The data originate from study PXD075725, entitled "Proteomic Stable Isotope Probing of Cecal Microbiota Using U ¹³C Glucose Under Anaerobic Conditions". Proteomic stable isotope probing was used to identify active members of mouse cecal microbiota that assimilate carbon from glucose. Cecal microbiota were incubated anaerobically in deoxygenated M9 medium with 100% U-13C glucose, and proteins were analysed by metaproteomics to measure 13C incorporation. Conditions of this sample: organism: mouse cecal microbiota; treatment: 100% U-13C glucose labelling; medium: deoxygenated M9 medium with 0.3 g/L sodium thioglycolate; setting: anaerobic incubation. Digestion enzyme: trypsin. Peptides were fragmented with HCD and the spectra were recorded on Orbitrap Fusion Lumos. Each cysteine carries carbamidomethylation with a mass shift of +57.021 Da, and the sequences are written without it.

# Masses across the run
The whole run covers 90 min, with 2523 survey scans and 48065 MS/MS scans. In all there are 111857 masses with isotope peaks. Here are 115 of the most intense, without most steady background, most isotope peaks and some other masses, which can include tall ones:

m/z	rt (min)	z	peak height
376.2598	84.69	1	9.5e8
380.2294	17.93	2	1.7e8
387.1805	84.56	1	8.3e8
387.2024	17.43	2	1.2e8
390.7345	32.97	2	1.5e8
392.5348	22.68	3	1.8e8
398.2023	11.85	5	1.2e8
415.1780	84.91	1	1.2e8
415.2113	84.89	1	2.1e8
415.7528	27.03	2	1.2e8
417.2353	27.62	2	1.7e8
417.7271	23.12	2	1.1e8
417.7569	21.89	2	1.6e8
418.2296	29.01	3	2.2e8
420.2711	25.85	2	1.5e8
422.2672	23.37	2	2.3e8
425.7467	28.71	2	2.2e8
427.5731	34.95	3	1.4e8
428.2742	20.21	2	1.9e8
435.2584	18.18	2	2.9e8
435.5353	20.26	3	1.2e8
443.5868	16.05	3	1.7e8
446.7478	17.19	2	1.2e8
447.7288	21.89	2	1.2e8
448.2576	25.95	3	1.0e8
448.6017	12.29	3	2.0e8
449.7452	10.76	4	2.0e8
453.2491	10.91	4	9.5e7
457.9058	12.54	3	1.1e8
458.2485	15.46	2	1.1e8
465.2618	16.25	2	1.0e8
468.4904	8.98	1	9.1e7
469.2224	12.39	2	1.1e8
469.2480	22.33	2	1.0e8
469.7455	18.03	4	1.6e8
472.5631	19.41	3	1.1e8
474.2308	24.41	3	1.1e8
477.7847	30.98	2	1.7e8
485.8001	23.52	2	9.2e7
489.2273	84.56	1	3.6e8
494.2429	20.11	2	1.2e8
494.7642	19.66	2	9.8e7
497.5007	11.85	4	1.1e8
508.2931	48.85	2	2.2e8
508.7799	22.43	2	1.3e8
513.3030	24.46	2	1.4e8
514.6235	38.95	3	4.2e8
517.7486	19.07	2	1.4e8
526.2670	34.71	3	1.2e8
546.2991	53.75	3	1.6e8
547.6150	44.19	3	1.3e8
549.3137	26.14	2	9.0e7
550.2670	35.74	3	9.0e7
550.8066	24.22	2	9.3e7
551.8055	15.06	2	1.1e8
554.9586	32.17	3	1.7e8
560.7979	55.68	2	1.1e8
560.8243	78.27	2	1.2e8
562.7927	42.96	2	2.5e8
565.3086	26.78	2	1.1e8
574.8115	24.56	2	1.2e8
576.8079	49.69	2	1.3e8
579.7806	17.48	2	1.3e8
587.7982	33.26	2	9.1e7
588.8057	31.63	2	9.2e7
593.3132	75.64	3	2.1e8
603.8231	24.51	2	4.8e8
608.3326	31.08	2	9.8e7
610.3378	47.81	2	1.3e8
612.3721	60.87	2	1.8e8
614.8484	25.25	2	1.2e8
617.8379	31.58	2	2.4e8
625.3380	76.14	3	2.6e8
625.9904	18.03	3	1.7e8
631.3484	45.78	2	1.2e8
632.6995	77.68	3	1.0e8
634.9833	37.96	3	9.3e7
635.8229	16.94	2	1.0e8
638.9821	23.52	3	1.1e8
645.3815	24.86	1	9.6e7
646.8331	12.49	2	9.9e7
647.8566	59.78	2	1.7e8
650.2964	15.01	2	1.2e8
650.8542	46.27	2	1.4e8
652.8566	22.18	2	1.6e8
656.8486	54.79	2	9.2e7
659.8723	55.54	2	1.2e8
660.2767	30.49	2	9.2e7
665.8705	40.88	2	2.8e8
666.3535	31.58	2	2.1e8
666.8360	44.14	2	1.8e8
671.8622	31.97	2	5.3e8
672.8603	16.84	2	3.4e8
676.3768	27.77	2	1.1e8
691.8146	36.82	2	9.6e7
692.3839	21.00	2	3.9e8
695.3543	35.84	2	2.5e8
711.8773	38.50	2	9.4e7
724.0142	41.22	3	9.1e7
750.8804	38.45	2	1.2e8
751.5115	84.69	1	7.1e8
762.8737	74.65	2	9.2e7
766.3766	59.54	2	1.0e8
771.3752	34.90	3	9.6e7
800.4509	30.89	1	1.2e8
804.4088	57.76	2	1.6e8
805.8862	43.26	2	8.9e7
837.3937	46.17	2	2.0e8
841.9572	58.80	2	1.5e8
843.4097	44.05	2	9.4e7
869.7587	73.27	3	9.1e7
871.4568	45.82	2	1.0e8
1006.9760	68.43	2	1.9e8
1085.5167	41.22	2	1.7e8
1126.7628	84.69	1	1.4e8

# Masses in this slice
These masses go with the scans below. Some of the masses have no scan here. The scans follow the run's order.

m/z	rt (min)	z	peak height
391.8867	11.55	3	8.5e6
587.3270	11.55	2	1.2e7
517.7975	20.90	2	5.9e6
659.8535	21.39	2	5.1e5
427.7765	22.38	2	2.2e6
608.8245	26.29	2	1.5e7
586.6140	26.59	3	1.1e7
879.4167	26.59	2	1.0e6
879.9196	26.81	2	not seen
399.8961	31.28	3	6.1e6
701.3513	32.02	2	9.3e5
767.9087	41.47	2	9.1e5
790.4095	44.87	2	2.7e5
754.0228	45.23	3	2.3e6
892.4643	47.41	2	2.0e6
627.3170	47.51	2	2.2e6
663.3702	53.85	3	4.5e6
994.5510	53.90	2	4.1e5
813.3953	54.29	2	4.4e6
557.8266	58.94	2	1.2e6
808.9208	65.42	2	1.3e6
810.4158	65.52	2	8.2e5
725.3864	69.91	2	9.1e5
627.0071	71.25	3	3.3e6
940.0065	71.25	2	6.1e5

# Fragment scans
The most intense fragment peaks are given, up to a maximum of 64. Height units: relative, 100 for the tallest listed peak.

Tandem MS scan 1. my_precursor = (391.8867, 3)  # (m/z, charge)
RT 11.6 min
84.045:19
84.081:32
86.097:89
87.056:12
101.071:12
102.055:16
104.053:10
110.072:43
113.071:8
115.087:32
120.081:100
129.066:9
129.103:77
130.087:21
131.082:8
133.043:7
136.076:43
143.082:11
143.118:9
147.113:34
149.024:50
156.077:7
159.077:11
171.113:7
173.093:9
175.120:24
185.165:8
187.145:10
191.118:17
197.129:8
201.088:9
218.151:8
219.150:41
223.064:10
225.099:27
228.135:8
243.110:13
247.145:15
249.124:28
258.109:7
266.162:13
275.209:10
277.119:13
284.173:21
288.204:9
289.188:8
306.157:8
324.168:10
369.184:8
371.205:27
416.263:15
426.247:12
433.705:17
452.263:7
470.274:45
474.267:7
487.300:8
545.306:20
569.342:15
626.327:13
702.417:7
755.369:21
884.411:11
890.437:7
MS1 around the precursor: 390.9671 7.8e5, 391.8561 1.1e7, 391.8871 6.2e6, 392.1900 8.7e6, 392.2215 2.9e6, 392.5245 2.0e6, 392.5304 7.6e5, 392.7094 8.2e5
Assigned peaks:
y1: 147.113
y2: 275.209
y6: 702.417
b2: 159.077
y1-H2O: 129.103
y1-NH3: 130.087
a2: 131.082
Imm-E-H2O: 84.045
Imm-K-NH3: 84.081
Imm-L/I: 86.097
Imm-N: 87.056
Imm-E: 102.055
Proposed peptides:
#1 TGAELNEAIKK: 90%
Apparently also in the isolation window: AAFEEAEHAAK (3+, m/z 391.86): b2 143.082, y2 218.151, y3 289.188, y4 426.247, y6 626.327, y7 755.369, y8 884.411

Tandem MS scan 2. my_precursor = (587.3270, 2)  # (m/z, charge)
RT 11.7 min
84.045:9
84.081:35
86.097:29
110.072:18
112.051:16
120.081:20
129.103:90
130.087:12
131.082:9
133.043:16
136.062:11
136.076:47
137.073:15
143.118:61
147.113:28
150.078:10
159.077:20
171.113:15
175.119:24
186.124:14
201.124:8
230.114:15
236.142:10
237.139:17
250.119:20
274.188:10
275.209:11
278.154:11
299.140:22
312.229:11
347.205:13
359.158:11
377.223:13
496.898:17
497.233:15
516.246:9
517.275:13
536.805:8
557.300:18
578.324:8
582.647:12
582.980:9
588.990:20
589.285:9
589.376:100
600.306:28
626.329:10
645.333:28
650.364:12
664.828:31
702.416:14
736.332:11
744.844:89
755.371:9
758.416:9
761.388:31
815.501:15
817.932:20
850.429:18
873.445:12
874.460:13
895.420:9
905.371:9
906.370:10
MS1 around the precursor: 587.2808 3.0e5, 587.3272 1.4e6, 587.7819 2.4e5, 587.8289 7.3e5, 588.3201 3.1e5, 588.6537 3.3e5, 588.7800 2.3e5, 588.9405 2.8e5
The same neutral mass as scan 1, in a different charge state and at about the same time. Recurring here: that scan's b2, y1, y2 and y6.
Assigned peaks:
y1: 147.113
y2: 275.209
y6: 702.416
y7: 815.501
y10(2+): 536.805
b2: 159.077
b3: 230.114
b4: 359.158
y1-H2O: 129.103
y1-NH3: 130.087
a2: 131.082
precursor-H2O(2+): 578.324
Imm-E-H2O: 84.045
Imm-K-NH3: 84.081
Imm-L/I: 86.097
Proposed peptides:
#1 TGAELNEAIKK: 90%

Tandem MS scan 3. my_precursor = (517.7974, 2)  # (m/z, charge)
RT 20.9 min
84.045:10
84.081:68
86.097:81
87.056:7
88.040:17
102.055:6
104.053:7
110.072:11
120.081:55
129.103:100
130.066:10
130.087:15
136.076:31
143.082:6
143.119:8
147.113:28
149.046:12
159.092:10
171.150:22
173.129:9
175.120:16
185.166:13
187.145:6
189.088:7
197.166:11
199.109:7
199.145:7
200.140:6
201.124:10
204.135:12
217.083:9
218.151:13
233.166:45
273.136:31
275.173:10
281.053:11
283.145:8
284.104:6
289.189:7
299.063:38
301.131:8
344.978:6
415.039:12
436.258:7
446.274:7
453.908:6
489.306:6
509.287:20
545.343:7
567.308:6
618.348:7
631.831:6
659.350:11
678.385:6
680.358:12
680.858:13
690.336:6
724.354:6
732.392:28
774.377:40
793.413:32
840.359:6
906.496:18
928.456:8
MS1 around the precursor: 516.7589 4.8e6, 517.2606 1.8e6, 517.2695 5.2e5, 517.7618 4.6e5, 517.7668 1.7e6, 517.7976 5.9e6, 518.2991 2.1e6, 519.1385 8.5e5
Assigned peaks:
y1: 147.113
y2: 218.151
y3: 289.189
y4: 436.258
y5(2+): 275.173
y6: 678.385
y7: 793.413
y8: 906.496
y1-H2O: 129.103
y1-NH3: 130.087
y2-H2O: 200.140
y2-NH3: 201.124
precursor-NH3(2+): 509.287
Imm-E-H2O: 84.045
Imm-K-NH3: 84.081
Imm-L/I: 86.097
Imm-D: 88.040
Imm-E: 102.055
Imm-F: 120.081
Proposed peptides:
#1 KIDEIFAAK: 90%
#2 KIDELFAAK: 10%
Leucine and isoleucine cannot be told apart here.

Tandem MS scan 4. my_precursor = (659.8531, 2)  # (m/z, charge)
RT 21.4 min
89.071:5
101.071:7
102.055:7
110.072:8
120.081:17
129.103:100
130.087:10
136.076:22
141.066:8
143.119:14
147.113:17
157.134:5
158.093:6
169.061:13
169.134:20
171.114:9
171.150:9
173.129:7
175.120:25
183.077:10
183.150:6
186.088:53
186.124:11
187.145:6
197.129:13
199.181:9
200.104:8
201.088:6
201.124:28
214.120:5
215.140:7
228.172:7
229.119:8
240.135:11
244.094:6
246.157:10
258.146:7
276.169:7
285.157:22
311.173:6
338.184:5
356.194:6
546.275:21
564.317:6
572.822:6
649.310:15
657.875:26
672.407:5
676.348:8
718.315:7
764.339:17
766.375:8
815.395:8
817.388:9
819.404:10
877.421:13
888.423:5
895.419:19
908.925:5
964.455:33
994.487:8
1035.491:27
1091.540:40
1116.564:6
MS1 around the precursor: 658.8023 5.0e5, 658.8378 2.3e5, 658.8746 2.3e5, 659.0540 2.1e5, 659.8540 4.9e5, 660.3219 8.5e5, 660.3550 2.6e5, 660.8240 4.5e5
Assigned peaks:
y1: 175.120
y4: 564.317
y6: 766.375
y7: 895.419
y8: 994.487
y9: 1091.540
y9(2+): 546.275
b2: 228.172
y1-NH3: 158.093
Imm-E: 102.055
Imm-F: 120.081
Proposed peptides:
#1 VKPVESDEFIR: 95%

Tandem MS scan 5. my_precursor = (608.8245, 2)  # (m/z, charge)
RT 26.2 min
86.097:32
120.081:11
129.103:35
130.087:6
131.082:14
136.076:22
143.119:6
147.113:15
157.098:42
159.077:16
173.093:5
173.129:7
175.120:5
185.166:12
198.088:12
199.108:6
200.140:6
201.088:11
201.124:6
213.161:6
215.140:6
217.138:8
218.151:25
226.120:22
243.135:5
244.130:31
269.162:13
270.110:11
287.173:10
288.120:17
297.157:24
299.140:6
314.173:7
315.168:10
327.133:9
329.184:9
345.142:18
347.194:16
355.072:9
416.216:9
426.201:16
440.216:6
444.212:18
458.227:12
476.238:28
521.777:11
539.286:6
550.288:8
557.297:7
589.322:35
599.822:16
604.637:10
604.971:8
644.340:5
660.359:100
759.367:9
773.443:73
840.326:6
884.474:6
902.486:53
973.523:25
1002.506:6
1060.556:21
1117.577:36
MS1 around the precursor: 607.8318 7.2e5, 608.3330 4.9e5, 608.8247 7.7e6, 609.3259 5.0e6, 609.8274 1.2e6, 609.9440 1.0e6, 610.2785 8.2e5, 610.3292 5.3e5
Assigned peaks:
y1: 147.113
y2: 218.151
y3: 347.194
y4: 476.238
y5: 589.322
y6: 660.359
y7: 773.443
y8: 902.486
y9: 973.523
y10: 1060.556
y11: 1117.577
b2: 157.098
b3: 244.130
b4: 315.168
b5: 444.212
b6: 557.297
y1-NH3: 130.087
y2-H2O: 200.140
y2-NH3: 201.124
y3-H2O: 329.184
y4-H2O: 458.227
y8-H2O: 884.474
y10-H2O(2+): 521.777
y11-H2O(2+): 550.288
b3-H2O: 226.120
b4-H2O: 297.157
b5-H2O: 426.201
b6-H2O: 539.286
a2: 129.103
a4: 287.173
a5: 416.216
precursor-H2O(2+): 599.822
internal SA-CO: 131.082
internal SA: 159.077
internal AE-CO: 173.093
internal AE: 201.088
internal EI-CO: 215.140
internal EI: 243.135
internal SAE-H2O: 270.110
internal SAE: 288.120
internal AEI: 314.173
internal GSAE: 345.142
Imm-L/I: 86.097
Proposed peptides:
#1 VGSAEIALEEAK: 99%

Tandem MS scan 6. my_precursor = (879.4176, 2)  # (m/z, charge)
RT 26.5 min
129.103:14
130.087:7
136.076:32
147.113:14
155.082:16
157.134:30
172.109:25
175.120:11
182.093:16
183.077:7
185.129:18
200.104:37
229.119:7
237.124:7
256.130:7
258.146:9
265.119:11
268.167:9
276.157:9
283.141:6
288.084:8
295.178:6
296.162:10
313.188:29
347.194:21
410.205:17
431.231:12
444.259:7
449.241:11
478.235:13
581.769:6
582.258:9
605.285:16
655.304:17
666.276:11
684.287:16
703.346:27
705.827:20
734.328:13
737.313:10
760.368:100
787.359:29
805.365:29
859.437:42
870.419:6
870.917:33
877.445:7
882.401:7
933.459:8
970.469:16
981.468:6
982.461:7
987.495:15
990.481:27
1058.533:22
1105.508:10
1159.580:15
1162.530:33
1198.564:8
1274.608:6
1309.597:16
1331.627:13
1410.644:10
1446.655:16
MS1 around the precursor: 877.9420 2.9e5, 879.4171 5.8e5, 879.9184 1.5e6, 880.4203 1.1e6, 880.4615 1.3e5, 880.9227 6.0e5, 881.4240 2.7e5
Assigned peaks:
y1: 175.120
y6: 605.285
y7: 734.328
y8: 805.365
y9: 933.459
y10: 990.481
y11: 1105.508
y12: 1162.530
y12(2+): 581.769
y13: 1309.597
y13(2+): 655.304
y14: 1410.644
y14(2+): 705.827
y15(2+): 787.359
b2: 185.129
b4: 449.241
b4-H2O: 431.231
a2: 157.134
precursor-H2O(2+): 870.419
Imm-Y: 136.076
Proposed peptides:
#1 AIYTFGDGKAEGNAGMR: 99%

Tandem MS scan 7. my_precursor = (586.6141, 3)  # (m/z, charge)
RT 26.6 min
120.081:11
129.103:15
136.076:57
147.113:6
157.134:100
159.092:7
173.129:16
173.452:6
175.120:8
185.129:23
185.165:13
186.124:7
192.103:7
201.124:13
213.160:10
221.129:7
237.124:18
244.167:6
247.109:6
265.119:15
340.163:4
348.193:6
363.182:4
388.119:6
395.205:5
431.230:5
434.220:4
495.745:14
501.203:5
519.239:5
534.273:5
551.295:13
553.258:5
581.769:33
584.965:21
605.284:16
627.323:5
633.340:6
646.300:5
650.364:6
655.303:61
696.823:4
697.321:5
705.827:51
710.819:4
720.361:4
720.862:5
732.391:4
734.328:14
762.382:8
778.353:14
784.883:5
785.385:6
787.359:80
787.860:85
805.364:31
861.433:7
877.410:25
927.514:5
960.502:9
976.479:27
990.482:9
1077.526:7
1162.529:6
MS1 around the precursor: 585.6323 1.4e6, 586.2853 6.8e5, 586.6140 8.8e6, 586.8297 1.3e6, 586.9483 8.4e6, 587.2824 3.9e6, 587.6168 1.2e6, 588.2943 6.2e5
The same neutral mass as scan 6, at another charge and at about the same time. Recurring here: scan 6's y7, y8, y10, y12, y12(2+), y13(2+), y14(2+) and y15(2+).
Assigned peaks:
y1: 175.120
y3: 363.182
y4: 434.220
y6: 605.284
y7: 734.328
y8: 805.364
y10: 990.482
y10(2+): 495.745
y11(2+): 553.258
y12: 1162.529
y12(2+): 581.769
y13(2+): 655.303
y14(2+): 705.827
y15(2+): 787.359
b2: 185.129
b3: 348.193
y13-H2O(2+): 646.300
y14-H2O(2+): 696.823
y14-NH3(2+): 697.321
y15-H2O(2+): 778.353
b4-H2O: 431.230
a2: 157.134
internal GK: 186.124
internal YT-CO: 237.124
internal YT-H2O: 247.109
internal YT: 265.119
Imm-F: 120.081
Imm-Y: 136.076
y15(2+) isotope: 787.860
Proposed peptides:
#1 AIYTFGDGKAEGNAGMR: 99%

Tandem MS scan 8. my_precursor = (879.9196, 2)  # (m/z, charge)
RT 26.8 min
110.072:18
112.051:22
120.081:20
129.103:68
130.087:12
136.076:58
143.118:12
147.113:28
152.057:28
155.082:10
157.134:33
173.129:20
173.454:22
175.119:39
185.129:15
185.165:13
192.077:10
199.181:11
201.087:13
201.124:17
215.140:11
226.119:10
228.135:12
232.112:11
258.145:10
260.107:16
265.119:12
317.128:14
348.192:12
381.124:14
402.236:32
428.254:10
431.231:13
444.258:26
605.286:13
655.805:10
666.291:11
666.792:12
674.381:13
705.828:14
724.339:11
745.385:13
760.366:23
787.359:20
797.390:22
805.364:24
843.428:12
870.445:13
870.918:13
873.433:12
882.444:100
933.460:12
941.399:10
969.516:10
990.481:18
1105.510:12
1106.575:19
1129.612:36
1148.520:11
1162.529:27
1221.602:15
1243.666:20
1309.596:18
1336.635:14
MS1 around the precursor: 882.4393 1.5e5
Assigned peaks:
y1: 175.119
y6: 605.286
y8: 805.364
y9: 933.460
y10: 990.481
y11: 1105.510
y12: 1162.529
y13: 1309.596
y14(2+): 705.828
y15(2+): 787.359
b2: 185.129
b3: 348.192
b4-H2O: 431.231
a2: 157.134
internal AGM: 260.107
Imm-F: 120.081
Imm-Y: 136.076
Proposed peptides:
#1 AIYTFGDGKAEGNAGMR isolated at M+1: 99%

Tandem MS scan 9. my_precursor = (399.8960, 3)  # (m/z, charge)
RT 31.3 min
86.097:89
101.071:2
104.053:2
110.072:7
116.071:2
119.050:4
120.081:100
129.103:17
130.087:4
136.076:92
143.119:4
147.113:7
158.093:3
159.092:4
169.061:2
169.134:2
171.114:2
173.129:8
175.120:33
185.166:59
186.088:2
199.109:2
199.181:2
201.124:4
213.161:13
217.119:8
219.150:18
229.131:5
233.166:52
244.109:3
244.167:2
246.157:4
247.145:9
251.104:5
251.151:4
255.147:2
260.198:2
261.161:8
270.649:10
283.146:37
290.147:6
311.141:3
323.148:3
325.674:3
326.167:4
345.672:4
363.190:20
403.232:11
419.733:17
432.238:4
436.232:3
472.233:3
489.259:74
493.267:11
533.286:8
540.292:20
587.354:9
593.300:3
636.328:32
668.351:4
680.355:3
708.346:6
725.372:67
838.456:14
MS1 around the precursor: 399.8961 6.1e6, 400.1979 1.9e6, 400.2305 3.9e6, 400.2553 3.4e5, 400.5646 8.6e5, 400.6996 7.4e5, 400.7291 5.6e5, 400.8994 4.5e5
Assigned peaks:
y1: 175.120
y2: 290.147
y3: 403.232
y4: 540.292
y4(2+): 270.649
y5: 668.351
y6: 725.372
y6(2+): 363.190
y7: 838.456
y7(2+): 419.733
y8(2+): 493.267
b2: 213.161
y1-NH3: 158.093
y5-H2O(2+): 325.674
y5-NH3(2+): 326.167
y6-NH3: 708.346
a2: 185.166
internal IG-CO: 143.119
internal IG: 171.114
internal GQ: 186.088
internal VF-CO: 219.150
internal FI-CO: 233.166
internal VF: 247.145
internal HL: 251.151
internal FI: 261.161
internal GQH: 323.148
internal IGQH: 436.232
Imm-L/I: 86.097
Imm-Q: 101.071
Imm-H: 110.072
Imm-F: 120.081
Proposed peptides:
#1 LVFIGQHLDR: 50%
#2 IVFIGQHLDR: 50%
Leucine and isoleucine cannot be told apart here.

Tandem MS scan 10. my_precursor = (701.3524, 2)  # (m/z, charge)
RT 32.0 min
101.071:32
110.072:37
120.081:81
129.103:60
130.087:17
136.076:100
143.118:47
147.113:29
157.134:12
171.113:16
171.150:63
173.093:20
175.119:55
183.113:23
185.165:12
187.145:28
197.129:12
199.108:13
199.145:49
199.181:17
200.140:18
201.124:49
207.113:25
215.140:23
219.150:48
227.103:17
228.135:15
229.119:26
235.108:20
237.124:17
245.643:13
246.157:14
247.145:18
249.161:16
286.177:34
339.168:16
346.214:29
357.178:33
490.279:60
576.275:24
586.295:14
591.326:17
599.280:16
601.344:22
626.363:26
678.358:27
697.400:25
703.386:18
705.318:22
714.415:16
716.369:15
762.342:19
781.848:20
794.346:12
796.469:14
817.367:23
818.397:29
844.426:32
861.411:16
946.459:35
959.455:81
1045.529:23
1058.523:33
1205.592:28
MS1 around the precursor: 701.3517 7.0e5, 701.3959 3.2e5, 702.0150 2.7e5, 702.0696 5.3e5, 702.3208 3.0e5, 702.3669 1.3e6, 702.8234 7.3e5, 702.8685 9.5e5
Assigned peaks:
y1: 175.119
y5: 576.275
y6: 705.318
y7: 818.397
y8: 946.459
y9: 1045.529
b2: 229.119
b3: 357.178
b3-H2O: 339.168
a2: 201.124
Imm-Q: 101.071
Proposed peptides:
#1 DLQVQLEGTENR: 99%

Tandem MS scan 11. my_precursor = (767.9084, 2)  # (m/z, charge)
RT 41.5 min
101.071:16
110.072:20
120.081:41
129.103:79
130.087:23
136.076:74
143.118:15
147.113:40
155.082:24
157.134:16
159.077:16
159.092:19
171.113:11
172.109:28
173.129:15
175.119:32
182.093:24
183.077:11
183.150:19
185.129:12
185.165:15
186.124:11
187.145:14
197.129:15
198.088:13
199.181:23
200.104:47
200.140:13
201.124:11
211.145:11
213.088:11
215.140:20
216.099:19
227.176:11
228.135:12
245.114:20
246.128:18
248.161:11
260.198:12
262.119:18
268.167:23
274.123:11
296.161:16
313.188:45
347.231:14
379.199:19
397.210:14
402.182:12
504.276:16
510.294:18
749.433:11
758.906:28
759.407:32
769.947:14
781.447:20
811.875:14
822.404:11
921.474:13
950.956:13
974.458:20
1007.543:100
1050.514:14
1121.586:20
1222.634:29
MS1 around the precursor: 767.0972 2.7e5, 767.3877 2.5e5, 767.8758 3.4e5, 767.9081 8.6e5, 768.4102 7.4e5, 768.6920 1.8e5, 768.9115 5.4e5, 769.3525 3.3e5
Assigned peaks:
y1: 147.113
y2: 260.198
y3: 347.231
y4: 510.294
y7: 781.447
y9: 1007.543
y9(2+): 504.276
y10: 1121.586
y11: 1222.634
b2: 200.104
b3: 313.188
y1-H2O: 129.103
y1-NH3: 130.087
b2-H2O: 182.093
b2-NH3: 183.077
b3-NH3: 296.161
b4-NH3: 397.210
a1: 101.071
a2: 172.109
precursor-H2O(2+): 758.906
internal AI-CO: 157.134
internal GT: 159.077
internal SI-CO: 173.129
internal AI: 185.129
internal IT-CO: 187.145
internal IT-H2O: 197.129
internal TN-H2O: 198.088
internal SI: 201.124
internal IT: 215.140
internal TN: 216.099
Imm-Y: 136.076
precursor-H2O(2+) isotope: 759.407
Proposed peptides:
#1 QAITNPEGTIYSIK: 99%

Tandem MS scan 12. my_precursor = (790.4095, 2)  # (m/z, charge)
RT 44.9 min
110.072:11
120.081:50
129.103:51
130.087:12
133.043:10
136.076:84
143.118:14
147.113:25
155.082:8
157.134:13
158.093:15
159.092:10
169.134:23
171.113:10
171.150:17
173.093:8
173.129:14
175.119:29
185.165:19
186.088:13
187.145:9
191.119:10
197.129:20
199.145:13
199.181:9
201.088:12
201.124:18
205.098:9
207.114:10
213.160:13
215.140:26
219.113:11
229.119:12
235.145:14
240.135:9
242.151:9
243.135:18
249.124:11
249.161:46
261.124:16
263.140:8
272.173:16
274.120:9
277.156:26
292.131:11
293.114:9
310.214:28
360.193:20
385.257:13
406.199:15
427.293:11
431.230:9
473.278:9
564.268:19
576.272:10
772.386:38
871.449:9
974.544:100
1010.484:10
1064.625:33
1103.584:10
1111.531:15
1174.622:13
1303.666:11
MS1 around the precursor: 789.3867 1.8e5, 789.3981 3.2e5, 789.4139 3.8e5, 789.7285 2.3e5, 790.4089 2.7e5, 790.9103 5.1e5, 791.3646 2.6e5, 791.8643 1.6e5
Assigned peaks:
y1: 175.119
y9: 974.544
y10: 1103.584
y11: 1174.622
y12: 1303.666
b2: 277.156
b3: 406.199
y1-NH3: 158.093
a2: 249.161
internal VAA: 242.151
Imm-Y: 136.076
Proposed peptides:
#1 YLEAEPGQYIVAAR: 90%

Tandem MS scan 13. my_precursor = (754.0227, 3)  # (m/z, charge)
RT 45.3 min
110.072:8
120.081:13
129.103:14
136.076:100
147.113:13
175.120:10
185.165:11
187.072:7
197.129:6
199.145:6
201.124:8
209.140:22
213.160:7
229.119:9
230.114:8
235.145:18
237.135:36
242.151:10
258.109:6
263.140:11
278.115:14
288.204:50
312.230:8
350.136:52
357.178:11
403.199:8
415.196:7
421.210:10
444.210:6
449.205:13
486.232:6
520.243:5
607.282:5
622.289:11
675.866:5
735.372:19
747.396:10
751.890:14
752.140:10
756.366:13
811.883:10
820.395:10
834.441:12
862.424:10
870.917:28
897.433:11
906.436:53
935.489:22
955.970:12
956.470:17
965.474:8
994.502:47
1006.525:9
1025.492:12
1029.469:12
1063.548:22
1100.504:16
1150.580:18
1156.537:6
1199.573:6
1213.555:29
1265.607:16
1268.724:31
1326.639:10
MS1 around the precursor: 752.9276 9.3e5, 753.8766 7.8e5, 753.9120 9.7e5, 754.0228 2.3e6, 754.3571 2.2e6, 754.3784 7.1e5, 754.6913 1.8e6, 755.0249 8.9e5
Assigned peaks:
y1: 175.120
y2: 288.204
y6: 747.396
y7: 862.424
y8: 1025.492
y9: 1156.537
y10: 1213.555
y10(2+): 607.282
y11: 1326.639
y13(2+): 756.366
y14(2+): 820.395
y15(2+): 870.917
y16(2+): 906.436
y17(2+): 955.970
b2: 187.072
b3: 350.136
b4: 449.205
b5: 520.243
y14-NH3(2+): 811.883
y16-H2O(2+): 897.433
a4: 421.210
internal DI-CO: 201.124
internal DI: 229.119
internal TQ: 230.114
internal YV-CO: 235.145
internal ALG: 242.151
internal YV: 263.140
internal ATQN: 415.196
Imm-Y: 136.076
y17(2+) isotope: 956.470
Proposed peptides:
#1 ADYVATQNALGMYDSEKDIR: 99%

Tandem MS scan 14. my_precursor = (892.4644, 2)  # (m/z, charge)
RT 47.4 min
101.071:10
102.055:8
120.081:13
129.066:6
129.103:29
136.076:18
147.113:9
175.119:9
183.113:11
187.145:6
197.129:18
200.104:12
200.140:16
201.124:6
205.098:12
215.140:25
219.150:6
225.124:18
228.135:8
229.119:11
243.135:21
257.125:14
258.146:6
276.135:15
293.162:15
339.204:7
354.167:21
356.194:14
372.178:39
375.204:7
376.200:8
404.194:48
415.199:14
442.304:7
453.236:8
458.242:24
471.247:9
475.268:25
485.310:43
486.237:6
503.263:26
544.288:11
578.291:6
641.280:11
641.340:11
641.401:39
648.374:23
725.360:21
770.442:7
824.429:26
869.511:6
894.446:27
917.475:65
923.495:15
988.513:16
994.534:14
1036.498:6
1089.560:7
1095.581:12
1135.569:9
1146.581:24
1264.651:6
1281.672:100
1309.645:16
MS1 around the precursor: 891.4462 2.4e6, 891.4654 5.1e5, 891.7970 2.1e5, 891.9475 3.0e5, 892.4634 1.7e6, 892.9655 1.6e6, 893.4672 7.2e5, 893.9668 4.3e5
Assigned peaks:
y1: 147.113
y6: 641.401
y7: 770.442
y8: 869.511
y12: 1281.672
y12(2+): 641.340
b2: 205.098
b3: 276.135
b4: 404.194
b5: 503.263
y1-H2O: 129.103
y12-NH3: 1264.651
b5-NH3: 486.237
a4: 376.200
a5: 475.268
internal GAQ: 257.125
internal GAQV: 356.194
internal PGEEVE: 641.280
Imm-Q: 101.071
Imm-E: 102.055
Imm-F: 120.081
Proposed peptides:
#1 FGAQVPGEEVEPNALVK: 99%

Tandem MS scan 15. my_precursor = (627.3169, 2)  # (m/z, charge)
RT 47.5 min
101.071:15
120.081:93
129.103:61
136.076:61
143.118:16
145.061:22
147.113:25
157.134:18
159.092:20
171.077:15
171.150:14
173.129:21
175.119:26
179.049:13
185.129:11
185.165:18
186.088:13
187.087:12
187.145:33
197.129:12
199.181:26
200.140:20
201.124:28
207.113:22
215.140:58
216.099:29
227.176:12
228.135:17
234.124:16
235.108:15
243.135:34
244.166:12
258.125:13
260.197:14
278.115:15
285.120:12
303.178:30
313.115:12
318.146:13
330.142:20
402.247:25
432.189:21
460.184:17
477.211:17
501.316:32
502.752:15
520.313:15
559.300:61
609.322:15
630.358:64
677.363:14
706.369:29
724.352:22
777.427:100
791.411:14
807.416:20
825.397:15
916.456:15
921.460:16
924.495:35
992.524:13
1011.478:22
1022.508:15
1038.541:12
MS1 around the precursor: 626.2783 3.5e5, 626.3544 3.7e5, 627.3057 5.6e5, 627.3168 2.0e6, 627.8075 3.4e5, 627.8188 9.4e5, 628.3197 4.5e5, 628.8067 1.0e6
Assigned peaks:
y2: 303.178
y3: 402.247
y4: 501.316
y5: 630.358
y6: 777.427
y7: 924.495
y8: 1038.541
b2: 145.061
b3: 216.099
b4: 330.142
b5: 477.211
b4-NH3: 313.115
b5-NH3: 460.184
Imm-Q: 101.071
Imm-F: 120.081
Proposed peptides:
#1 SGANFFEVVRQ: 99%

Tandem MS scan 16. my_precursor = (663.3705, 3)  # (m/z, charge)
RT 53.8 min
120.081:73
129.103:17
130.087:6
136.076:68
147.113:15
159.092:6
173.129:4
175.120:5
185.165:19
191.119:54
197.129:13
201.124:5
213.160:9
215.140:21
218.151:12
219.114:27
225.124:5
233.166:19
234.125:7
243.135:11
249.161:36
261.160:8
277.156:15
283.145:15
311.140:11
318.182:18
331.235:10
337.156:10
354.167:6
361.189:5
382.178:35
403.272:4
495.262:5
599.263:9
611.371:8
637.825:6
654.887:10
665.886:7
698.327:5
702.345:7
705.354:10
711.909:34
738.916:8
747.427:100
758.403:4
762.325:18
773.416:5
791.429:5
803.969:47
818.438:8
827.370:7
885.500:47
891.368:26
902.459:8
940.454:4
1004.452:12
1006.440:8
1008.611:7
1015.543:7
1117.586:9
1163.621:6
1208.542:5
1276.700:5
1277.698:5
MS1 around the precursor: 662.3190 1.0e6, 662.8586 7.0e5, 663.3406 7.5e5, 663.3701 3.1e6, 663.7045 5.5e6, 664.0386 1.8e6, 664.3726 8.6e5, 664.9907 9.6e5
Assigned peaks:
y1: 147.113
y2: 218.151
y3: 331.235
y10: 1008.611
y12(2+): 611.371
y13(2+): 654.887
y14(2+): 711.909
y15(2+): 747.427
y16(2+): 803.969
y17(2+): 885.500
b2: 219.114
b3: 382.178
b4: 495.262
y1-H2O: 129.103
y1-NH3: 130.087
y2-NH3: 201.124
y15-NH3(2+): 738.916
a2: 191.119
internal VI-CO: 185.165
internal PV: 197.129
internal VI: 213.160
internal YI-CO: 249.161
internal YI: 277.156
internal FY-CO: 283.145
internal FY: 311.140
Imm-F: 120.081
Imm-Y: 136.076
Proposed peptides:
#1 AFYIANSGRPGPVVIDIAK: 99%

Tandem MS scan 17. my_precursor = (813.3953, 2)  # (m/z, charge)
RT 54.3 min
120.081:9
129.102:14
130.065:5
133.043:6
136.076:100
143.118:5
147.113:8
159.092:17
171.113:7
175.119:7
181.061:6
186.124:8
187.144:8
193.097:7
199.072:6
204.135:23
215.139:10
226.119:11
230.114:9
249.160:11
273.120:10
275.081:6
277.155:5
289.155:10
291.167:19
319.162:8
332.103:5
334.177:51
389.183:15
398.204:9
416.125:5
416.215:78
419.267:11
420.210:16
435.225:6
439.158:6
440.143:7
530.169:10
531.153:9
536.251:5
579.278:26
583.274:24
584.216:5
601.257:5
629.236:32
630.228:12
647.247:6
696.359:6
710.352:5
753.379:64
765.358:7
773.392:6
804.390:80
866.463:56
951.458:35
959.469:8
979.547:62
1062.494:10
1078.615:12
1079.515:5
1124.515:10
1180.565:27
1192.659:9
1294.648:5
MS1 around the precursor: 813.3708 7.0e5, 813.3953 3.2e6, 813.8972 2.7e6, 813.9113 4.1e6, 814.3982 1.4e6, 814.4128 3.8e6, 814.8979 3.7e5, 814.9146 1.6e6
Assigned peaks: -
Proposed peptides: none found

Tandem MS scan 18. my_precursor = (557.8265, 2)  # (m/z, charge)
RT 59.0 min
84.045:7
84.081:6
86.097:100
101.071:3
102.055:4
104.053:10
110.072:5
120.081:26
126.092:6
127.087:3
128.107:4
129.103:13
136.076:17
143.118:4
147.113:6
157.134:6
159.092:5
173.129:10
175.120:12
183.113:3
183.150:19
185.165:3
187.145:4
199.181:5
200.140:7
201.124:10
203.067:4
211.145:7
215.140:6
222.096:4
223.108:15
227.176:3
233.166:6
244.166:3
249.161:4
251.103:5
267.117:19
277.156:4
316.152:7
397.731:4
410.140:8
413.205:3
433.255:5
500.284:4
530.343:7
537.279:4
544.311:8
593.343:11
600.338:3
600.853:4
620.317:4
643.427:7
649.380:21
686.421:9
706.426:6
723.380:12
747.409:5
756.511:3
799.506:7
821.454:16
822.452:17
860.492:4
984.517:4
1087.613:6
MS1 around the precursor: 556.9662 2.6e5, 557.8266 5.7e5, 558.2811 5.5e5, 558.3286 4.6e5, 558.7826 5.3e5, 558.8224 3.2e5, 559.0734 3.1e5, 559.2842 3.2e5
Assigned peaks:
y1: 147.113
y7: 686.421
y8: 799.506
b2: 203.067
b3: 316.152
y1-H2O: 129.103
y2-H2O: 200.140
y2-NH3: 201.124
Imm-K-NH3: 84.081
Imm-L/I: 86.097
Proposed peptides:
#1 SDILNGLLAAK: 90%
Apparently also in the isolation window: VTTVHNAVIPLSDELLNLKR (4+, m/z 558.82): y1 175.120, y4 530.343, y5 643.427, b7 723.380, y6 756.511, b8 822.452, y9 1087.613

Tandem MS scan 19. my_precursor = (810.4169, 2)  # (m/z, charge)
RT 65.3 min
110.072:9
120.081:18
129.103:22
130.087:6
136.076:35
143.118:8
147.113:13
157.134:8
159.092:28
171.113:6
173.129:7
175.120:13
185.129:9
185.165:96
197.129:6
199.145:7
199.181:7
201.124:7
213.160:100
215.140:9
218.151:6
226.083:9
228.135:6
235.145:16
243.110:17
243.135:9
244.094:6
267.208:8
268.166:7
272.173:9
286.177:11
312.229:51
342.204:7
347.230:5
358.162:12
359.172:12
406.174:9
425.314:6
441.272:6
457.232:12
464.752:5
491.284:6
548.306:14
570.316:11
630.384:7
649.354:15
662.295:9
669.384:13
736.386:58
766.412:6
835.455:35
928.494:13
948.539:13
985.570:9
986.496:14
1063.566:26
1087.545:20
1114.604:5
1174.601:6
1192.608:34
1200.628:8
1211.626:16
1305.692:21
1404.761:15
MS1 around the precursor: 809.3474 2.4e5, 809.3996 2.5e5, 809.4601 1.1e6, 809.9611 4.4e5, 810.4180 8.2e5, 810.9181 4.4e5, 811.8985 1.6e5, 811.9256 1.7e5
Assigned peaks:
y1: 175.120
y6: 766.412
y8: 986.496
y9: 1087.545
y10: 1200.628
b2: 185.129
b3: 286.177
b3-H2O: 268.166
a2: 157.134
Imm-Y: 136.076
Proposed peptides:
#1 LATMLTGYTIDVYR isolated at M+3: 85%

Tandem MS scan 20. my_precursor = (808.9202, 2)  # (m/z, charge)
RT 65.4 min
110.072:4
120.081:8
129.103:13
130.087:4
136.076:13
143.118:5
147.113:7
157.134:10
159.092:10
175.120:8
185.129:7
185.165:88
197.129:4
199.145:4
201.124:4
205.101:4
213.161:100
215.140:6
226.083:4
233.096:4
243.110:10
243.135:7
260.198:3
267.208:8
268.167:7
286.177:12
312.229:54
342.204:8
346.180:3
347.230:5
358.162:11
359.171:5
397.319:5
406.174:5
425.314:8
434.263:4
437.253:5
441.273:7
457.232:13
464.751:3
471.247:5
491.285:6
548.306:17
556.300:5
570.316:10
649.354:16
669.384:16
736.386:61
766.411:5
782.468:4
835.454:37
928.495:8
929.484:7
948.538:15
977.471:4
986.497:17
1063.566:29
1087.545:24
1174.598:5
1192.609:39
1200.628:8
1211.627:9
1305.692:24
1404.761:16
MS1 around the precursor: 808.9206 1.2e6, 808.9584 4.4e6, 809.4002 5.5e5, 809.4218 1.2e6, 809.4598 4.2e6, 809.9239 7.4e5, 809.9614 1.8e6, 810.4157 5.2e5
Assigned peaks:
y1: 175.120
y3: 437.253
y6: 766.411
y7: 929.484
y8: 986.497
y9: 1087.545
y10: 1200.628
b2: 185.129
b3: 286.177
b3-H2O: 268.167
a2: 157.134
Imm-Y: 136.076
Proposed peptides:
#1 LATMLTGYTIDVYR: 90%

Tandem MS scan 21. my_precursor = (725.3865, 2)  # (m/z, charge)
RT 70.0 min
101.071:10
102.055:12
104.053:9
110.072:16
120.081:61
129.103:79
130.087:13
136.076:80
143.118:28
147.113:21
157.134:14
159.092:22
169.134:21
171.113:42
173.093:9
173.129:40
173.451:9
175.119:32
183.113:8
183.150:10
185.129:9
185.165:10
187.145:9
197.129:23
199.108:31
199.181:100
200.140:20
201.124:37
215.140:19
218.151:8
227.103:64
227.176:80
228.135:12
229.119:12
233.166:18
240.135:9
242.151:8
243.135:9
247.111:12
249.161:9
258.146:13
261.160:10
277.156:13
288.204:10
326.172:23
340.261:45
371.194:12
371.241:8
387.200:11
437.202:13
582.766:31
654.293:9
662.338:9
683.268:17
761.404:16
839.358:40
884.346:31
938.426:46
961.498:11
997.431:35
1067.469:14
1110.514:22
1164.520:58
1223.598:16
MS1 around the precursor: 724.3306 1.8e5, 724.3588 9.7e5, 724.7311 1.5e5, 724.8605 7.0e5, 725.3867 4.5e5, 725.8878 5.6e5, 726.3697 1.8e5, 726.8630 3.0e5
Assigned peaks:
y1: 147.113
y2: 218.151
y5: 654.293
y7: 884.346
y8: 997.431
y9: 1110.514
y10: 1223.598
b2: 227.176
b3: 340.261
y1-H2O: 129.103
y1-NH3: 130.087
y2-H2O: 200.140
y2-NH3: 201.124
a2: 199.181
Imm-E: 102.055
Imm-F: 120.081
Proposed peptides:
#1 LILLIDDCEFAK: 99%
Apparently also in the isolation window: VAIPEVGVMDMMR (2+, m/z 724.36): b2 171.113, y1 175.119, y3 437.202, y5 683.268, y7 839.358, y8 938.426, y9 1067.469, y10 1164.520

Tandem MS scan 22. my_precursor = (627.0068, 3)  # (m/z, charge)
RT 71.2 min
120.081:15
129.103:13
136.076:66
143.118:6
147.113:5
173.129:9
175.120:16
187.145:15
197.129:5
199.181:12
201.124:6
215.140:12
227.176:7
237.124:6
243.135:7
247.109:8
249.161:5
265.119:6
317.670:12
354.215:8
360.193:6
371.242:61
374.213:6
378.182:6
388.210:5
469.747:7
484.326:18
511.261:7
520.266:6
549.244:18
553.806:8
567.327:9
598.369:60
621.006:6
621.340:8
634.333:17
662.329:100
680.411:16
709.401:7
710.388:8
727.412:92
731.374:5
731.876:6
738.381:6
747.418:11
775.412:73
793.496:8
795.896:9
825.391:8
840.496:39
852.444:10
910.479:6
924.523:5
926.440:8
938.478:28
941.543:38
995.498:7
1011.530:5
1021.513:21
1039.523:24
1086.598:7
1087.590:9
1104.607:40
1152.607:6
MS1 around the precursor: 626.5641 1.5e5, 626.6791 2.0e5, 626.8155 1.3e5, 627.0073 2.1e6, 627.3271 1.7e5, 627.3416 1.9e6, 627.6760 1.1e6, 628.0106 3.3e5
Assigned peaks:
y1: 175.120
y3: 371.242
y4: 484.326
y5: 598.369
y6: 727.412
y7: 840.496
y8: 941.543
y9: 1104.607
b4: 549.244
b5: 662.329
b6: 775.412
b6(2+): 388.210
b7: 938.478
b7(2+): 469.747
b8: 1039.523
b8(2+): 520.266
b9: 1152.607
y3-NH3: 354.215
y6-H2O: 709.401
y6-NH3: 710.388
y8-NH3: 924.523
y9-H2O: 1086.598
y9-NH3: 1087.590
b8-H2O: 1021.513
b8-H2O(2+): 511.261
a5: 634.333
a6: 747.418
a7: 910.479
a8: 1011.530
precursor-H2O(3+): 621.006
precursor-NH3(3+): 621.340
internal TL-CO: 187.145
internal PV: 197.129
internal II-CO: 199.181
internal TL: 215.140
internal II: 227.176
internal YT-CO: 237.124
internal LE: 243.135
internal YT-H2O: 247.109
internal YT: 265.119
Imm-Y: 136.076
Proposed peptides:
#1 YRDNIIYTLENLPVR: 99%

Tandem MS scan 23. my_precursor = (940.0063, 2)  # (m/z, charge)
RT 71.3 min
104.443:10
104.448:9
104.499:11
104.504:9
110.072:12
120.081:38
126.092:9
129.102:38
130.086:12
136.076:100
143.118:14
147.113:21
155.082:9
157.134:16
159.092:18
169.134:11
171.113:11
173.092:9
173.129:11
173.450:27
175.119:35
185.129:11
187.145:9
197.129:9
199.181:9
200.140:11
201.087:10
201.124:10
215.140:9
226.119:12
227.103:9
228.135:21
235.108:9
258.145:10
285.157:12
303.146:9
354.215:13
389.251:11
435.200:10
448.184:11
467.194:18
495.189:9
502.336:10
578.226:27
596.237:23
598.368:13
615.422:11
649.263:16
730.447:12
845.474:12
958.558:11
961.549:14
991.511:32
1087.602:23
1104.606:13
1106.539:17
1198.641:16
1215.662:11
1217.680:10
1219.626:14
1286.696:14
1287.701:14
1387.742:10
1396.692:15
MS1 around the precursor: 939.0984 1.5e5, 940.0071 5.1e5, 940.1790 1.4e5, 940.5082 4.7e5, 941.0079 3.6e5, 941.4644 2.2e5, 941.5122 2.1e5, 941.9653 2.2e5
Same neutral mass as scan 22, at another charge and at about the same time. The peaks in common include scan 22's y1, y5 and y9.
Assigned peaks:
y1: 175.119
y5: 598.368
y9: 1104.606
b3: 435.200
y3-NH3: 354.215
b2-NH3: 303.146
Imm-Y: 136.076
Proposed peptides:
#1 YRDNIIYTLENLPVR: 90%

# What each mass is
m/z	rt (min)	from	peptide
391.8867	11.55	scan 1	TGAELNEAIKK
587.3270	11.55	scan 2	TGAELNEAIKK
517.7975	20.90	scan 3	KIDEIFAAK
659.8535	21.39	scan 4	VKPVESDEFIR
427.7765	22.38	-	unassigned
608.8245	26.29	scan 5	VGSAEIALEEAK
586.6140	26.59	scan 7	AIYTFGDGKAEGNAGMR
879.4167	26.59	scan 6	AIYTFGDGKAEGNAGMR
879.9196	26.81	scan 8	AIYTFGDGKAEGNAGMR isolated at M+1
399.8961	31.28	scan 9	LVFIGQHLDR (I or L uncertain)
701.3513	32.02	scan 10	DLQVQLEGTENR
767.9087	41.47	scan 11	QAITNPEGTIYSIK
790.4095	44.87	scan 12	YLEAEPGQYIVAAR
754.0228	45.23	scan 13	ADYVATQNALGMYDSEKDIR
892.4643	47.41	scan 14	FGAQVPGEEVEPNALVK
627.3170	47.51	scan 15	SGANFFEVVRQ
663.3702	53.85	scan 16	AFYIANSGRPGPVVIDIAK
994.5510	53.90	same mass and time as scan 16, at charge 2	AFYIANSGRPGPVVIDIAK
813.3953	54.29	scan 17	unassigned
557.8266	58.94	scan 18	SDILNGLLAAK
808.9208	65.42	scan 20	LATMLTGYTIDVYR
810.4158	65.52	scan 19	LATMLTGYTIDVYR isolated at M+3
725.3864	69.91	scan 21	LILLIDDCEFAK
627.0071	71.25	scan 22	YRDNIIYTLENLPVR
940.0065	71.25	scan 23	YRDNIIYTLENLPVR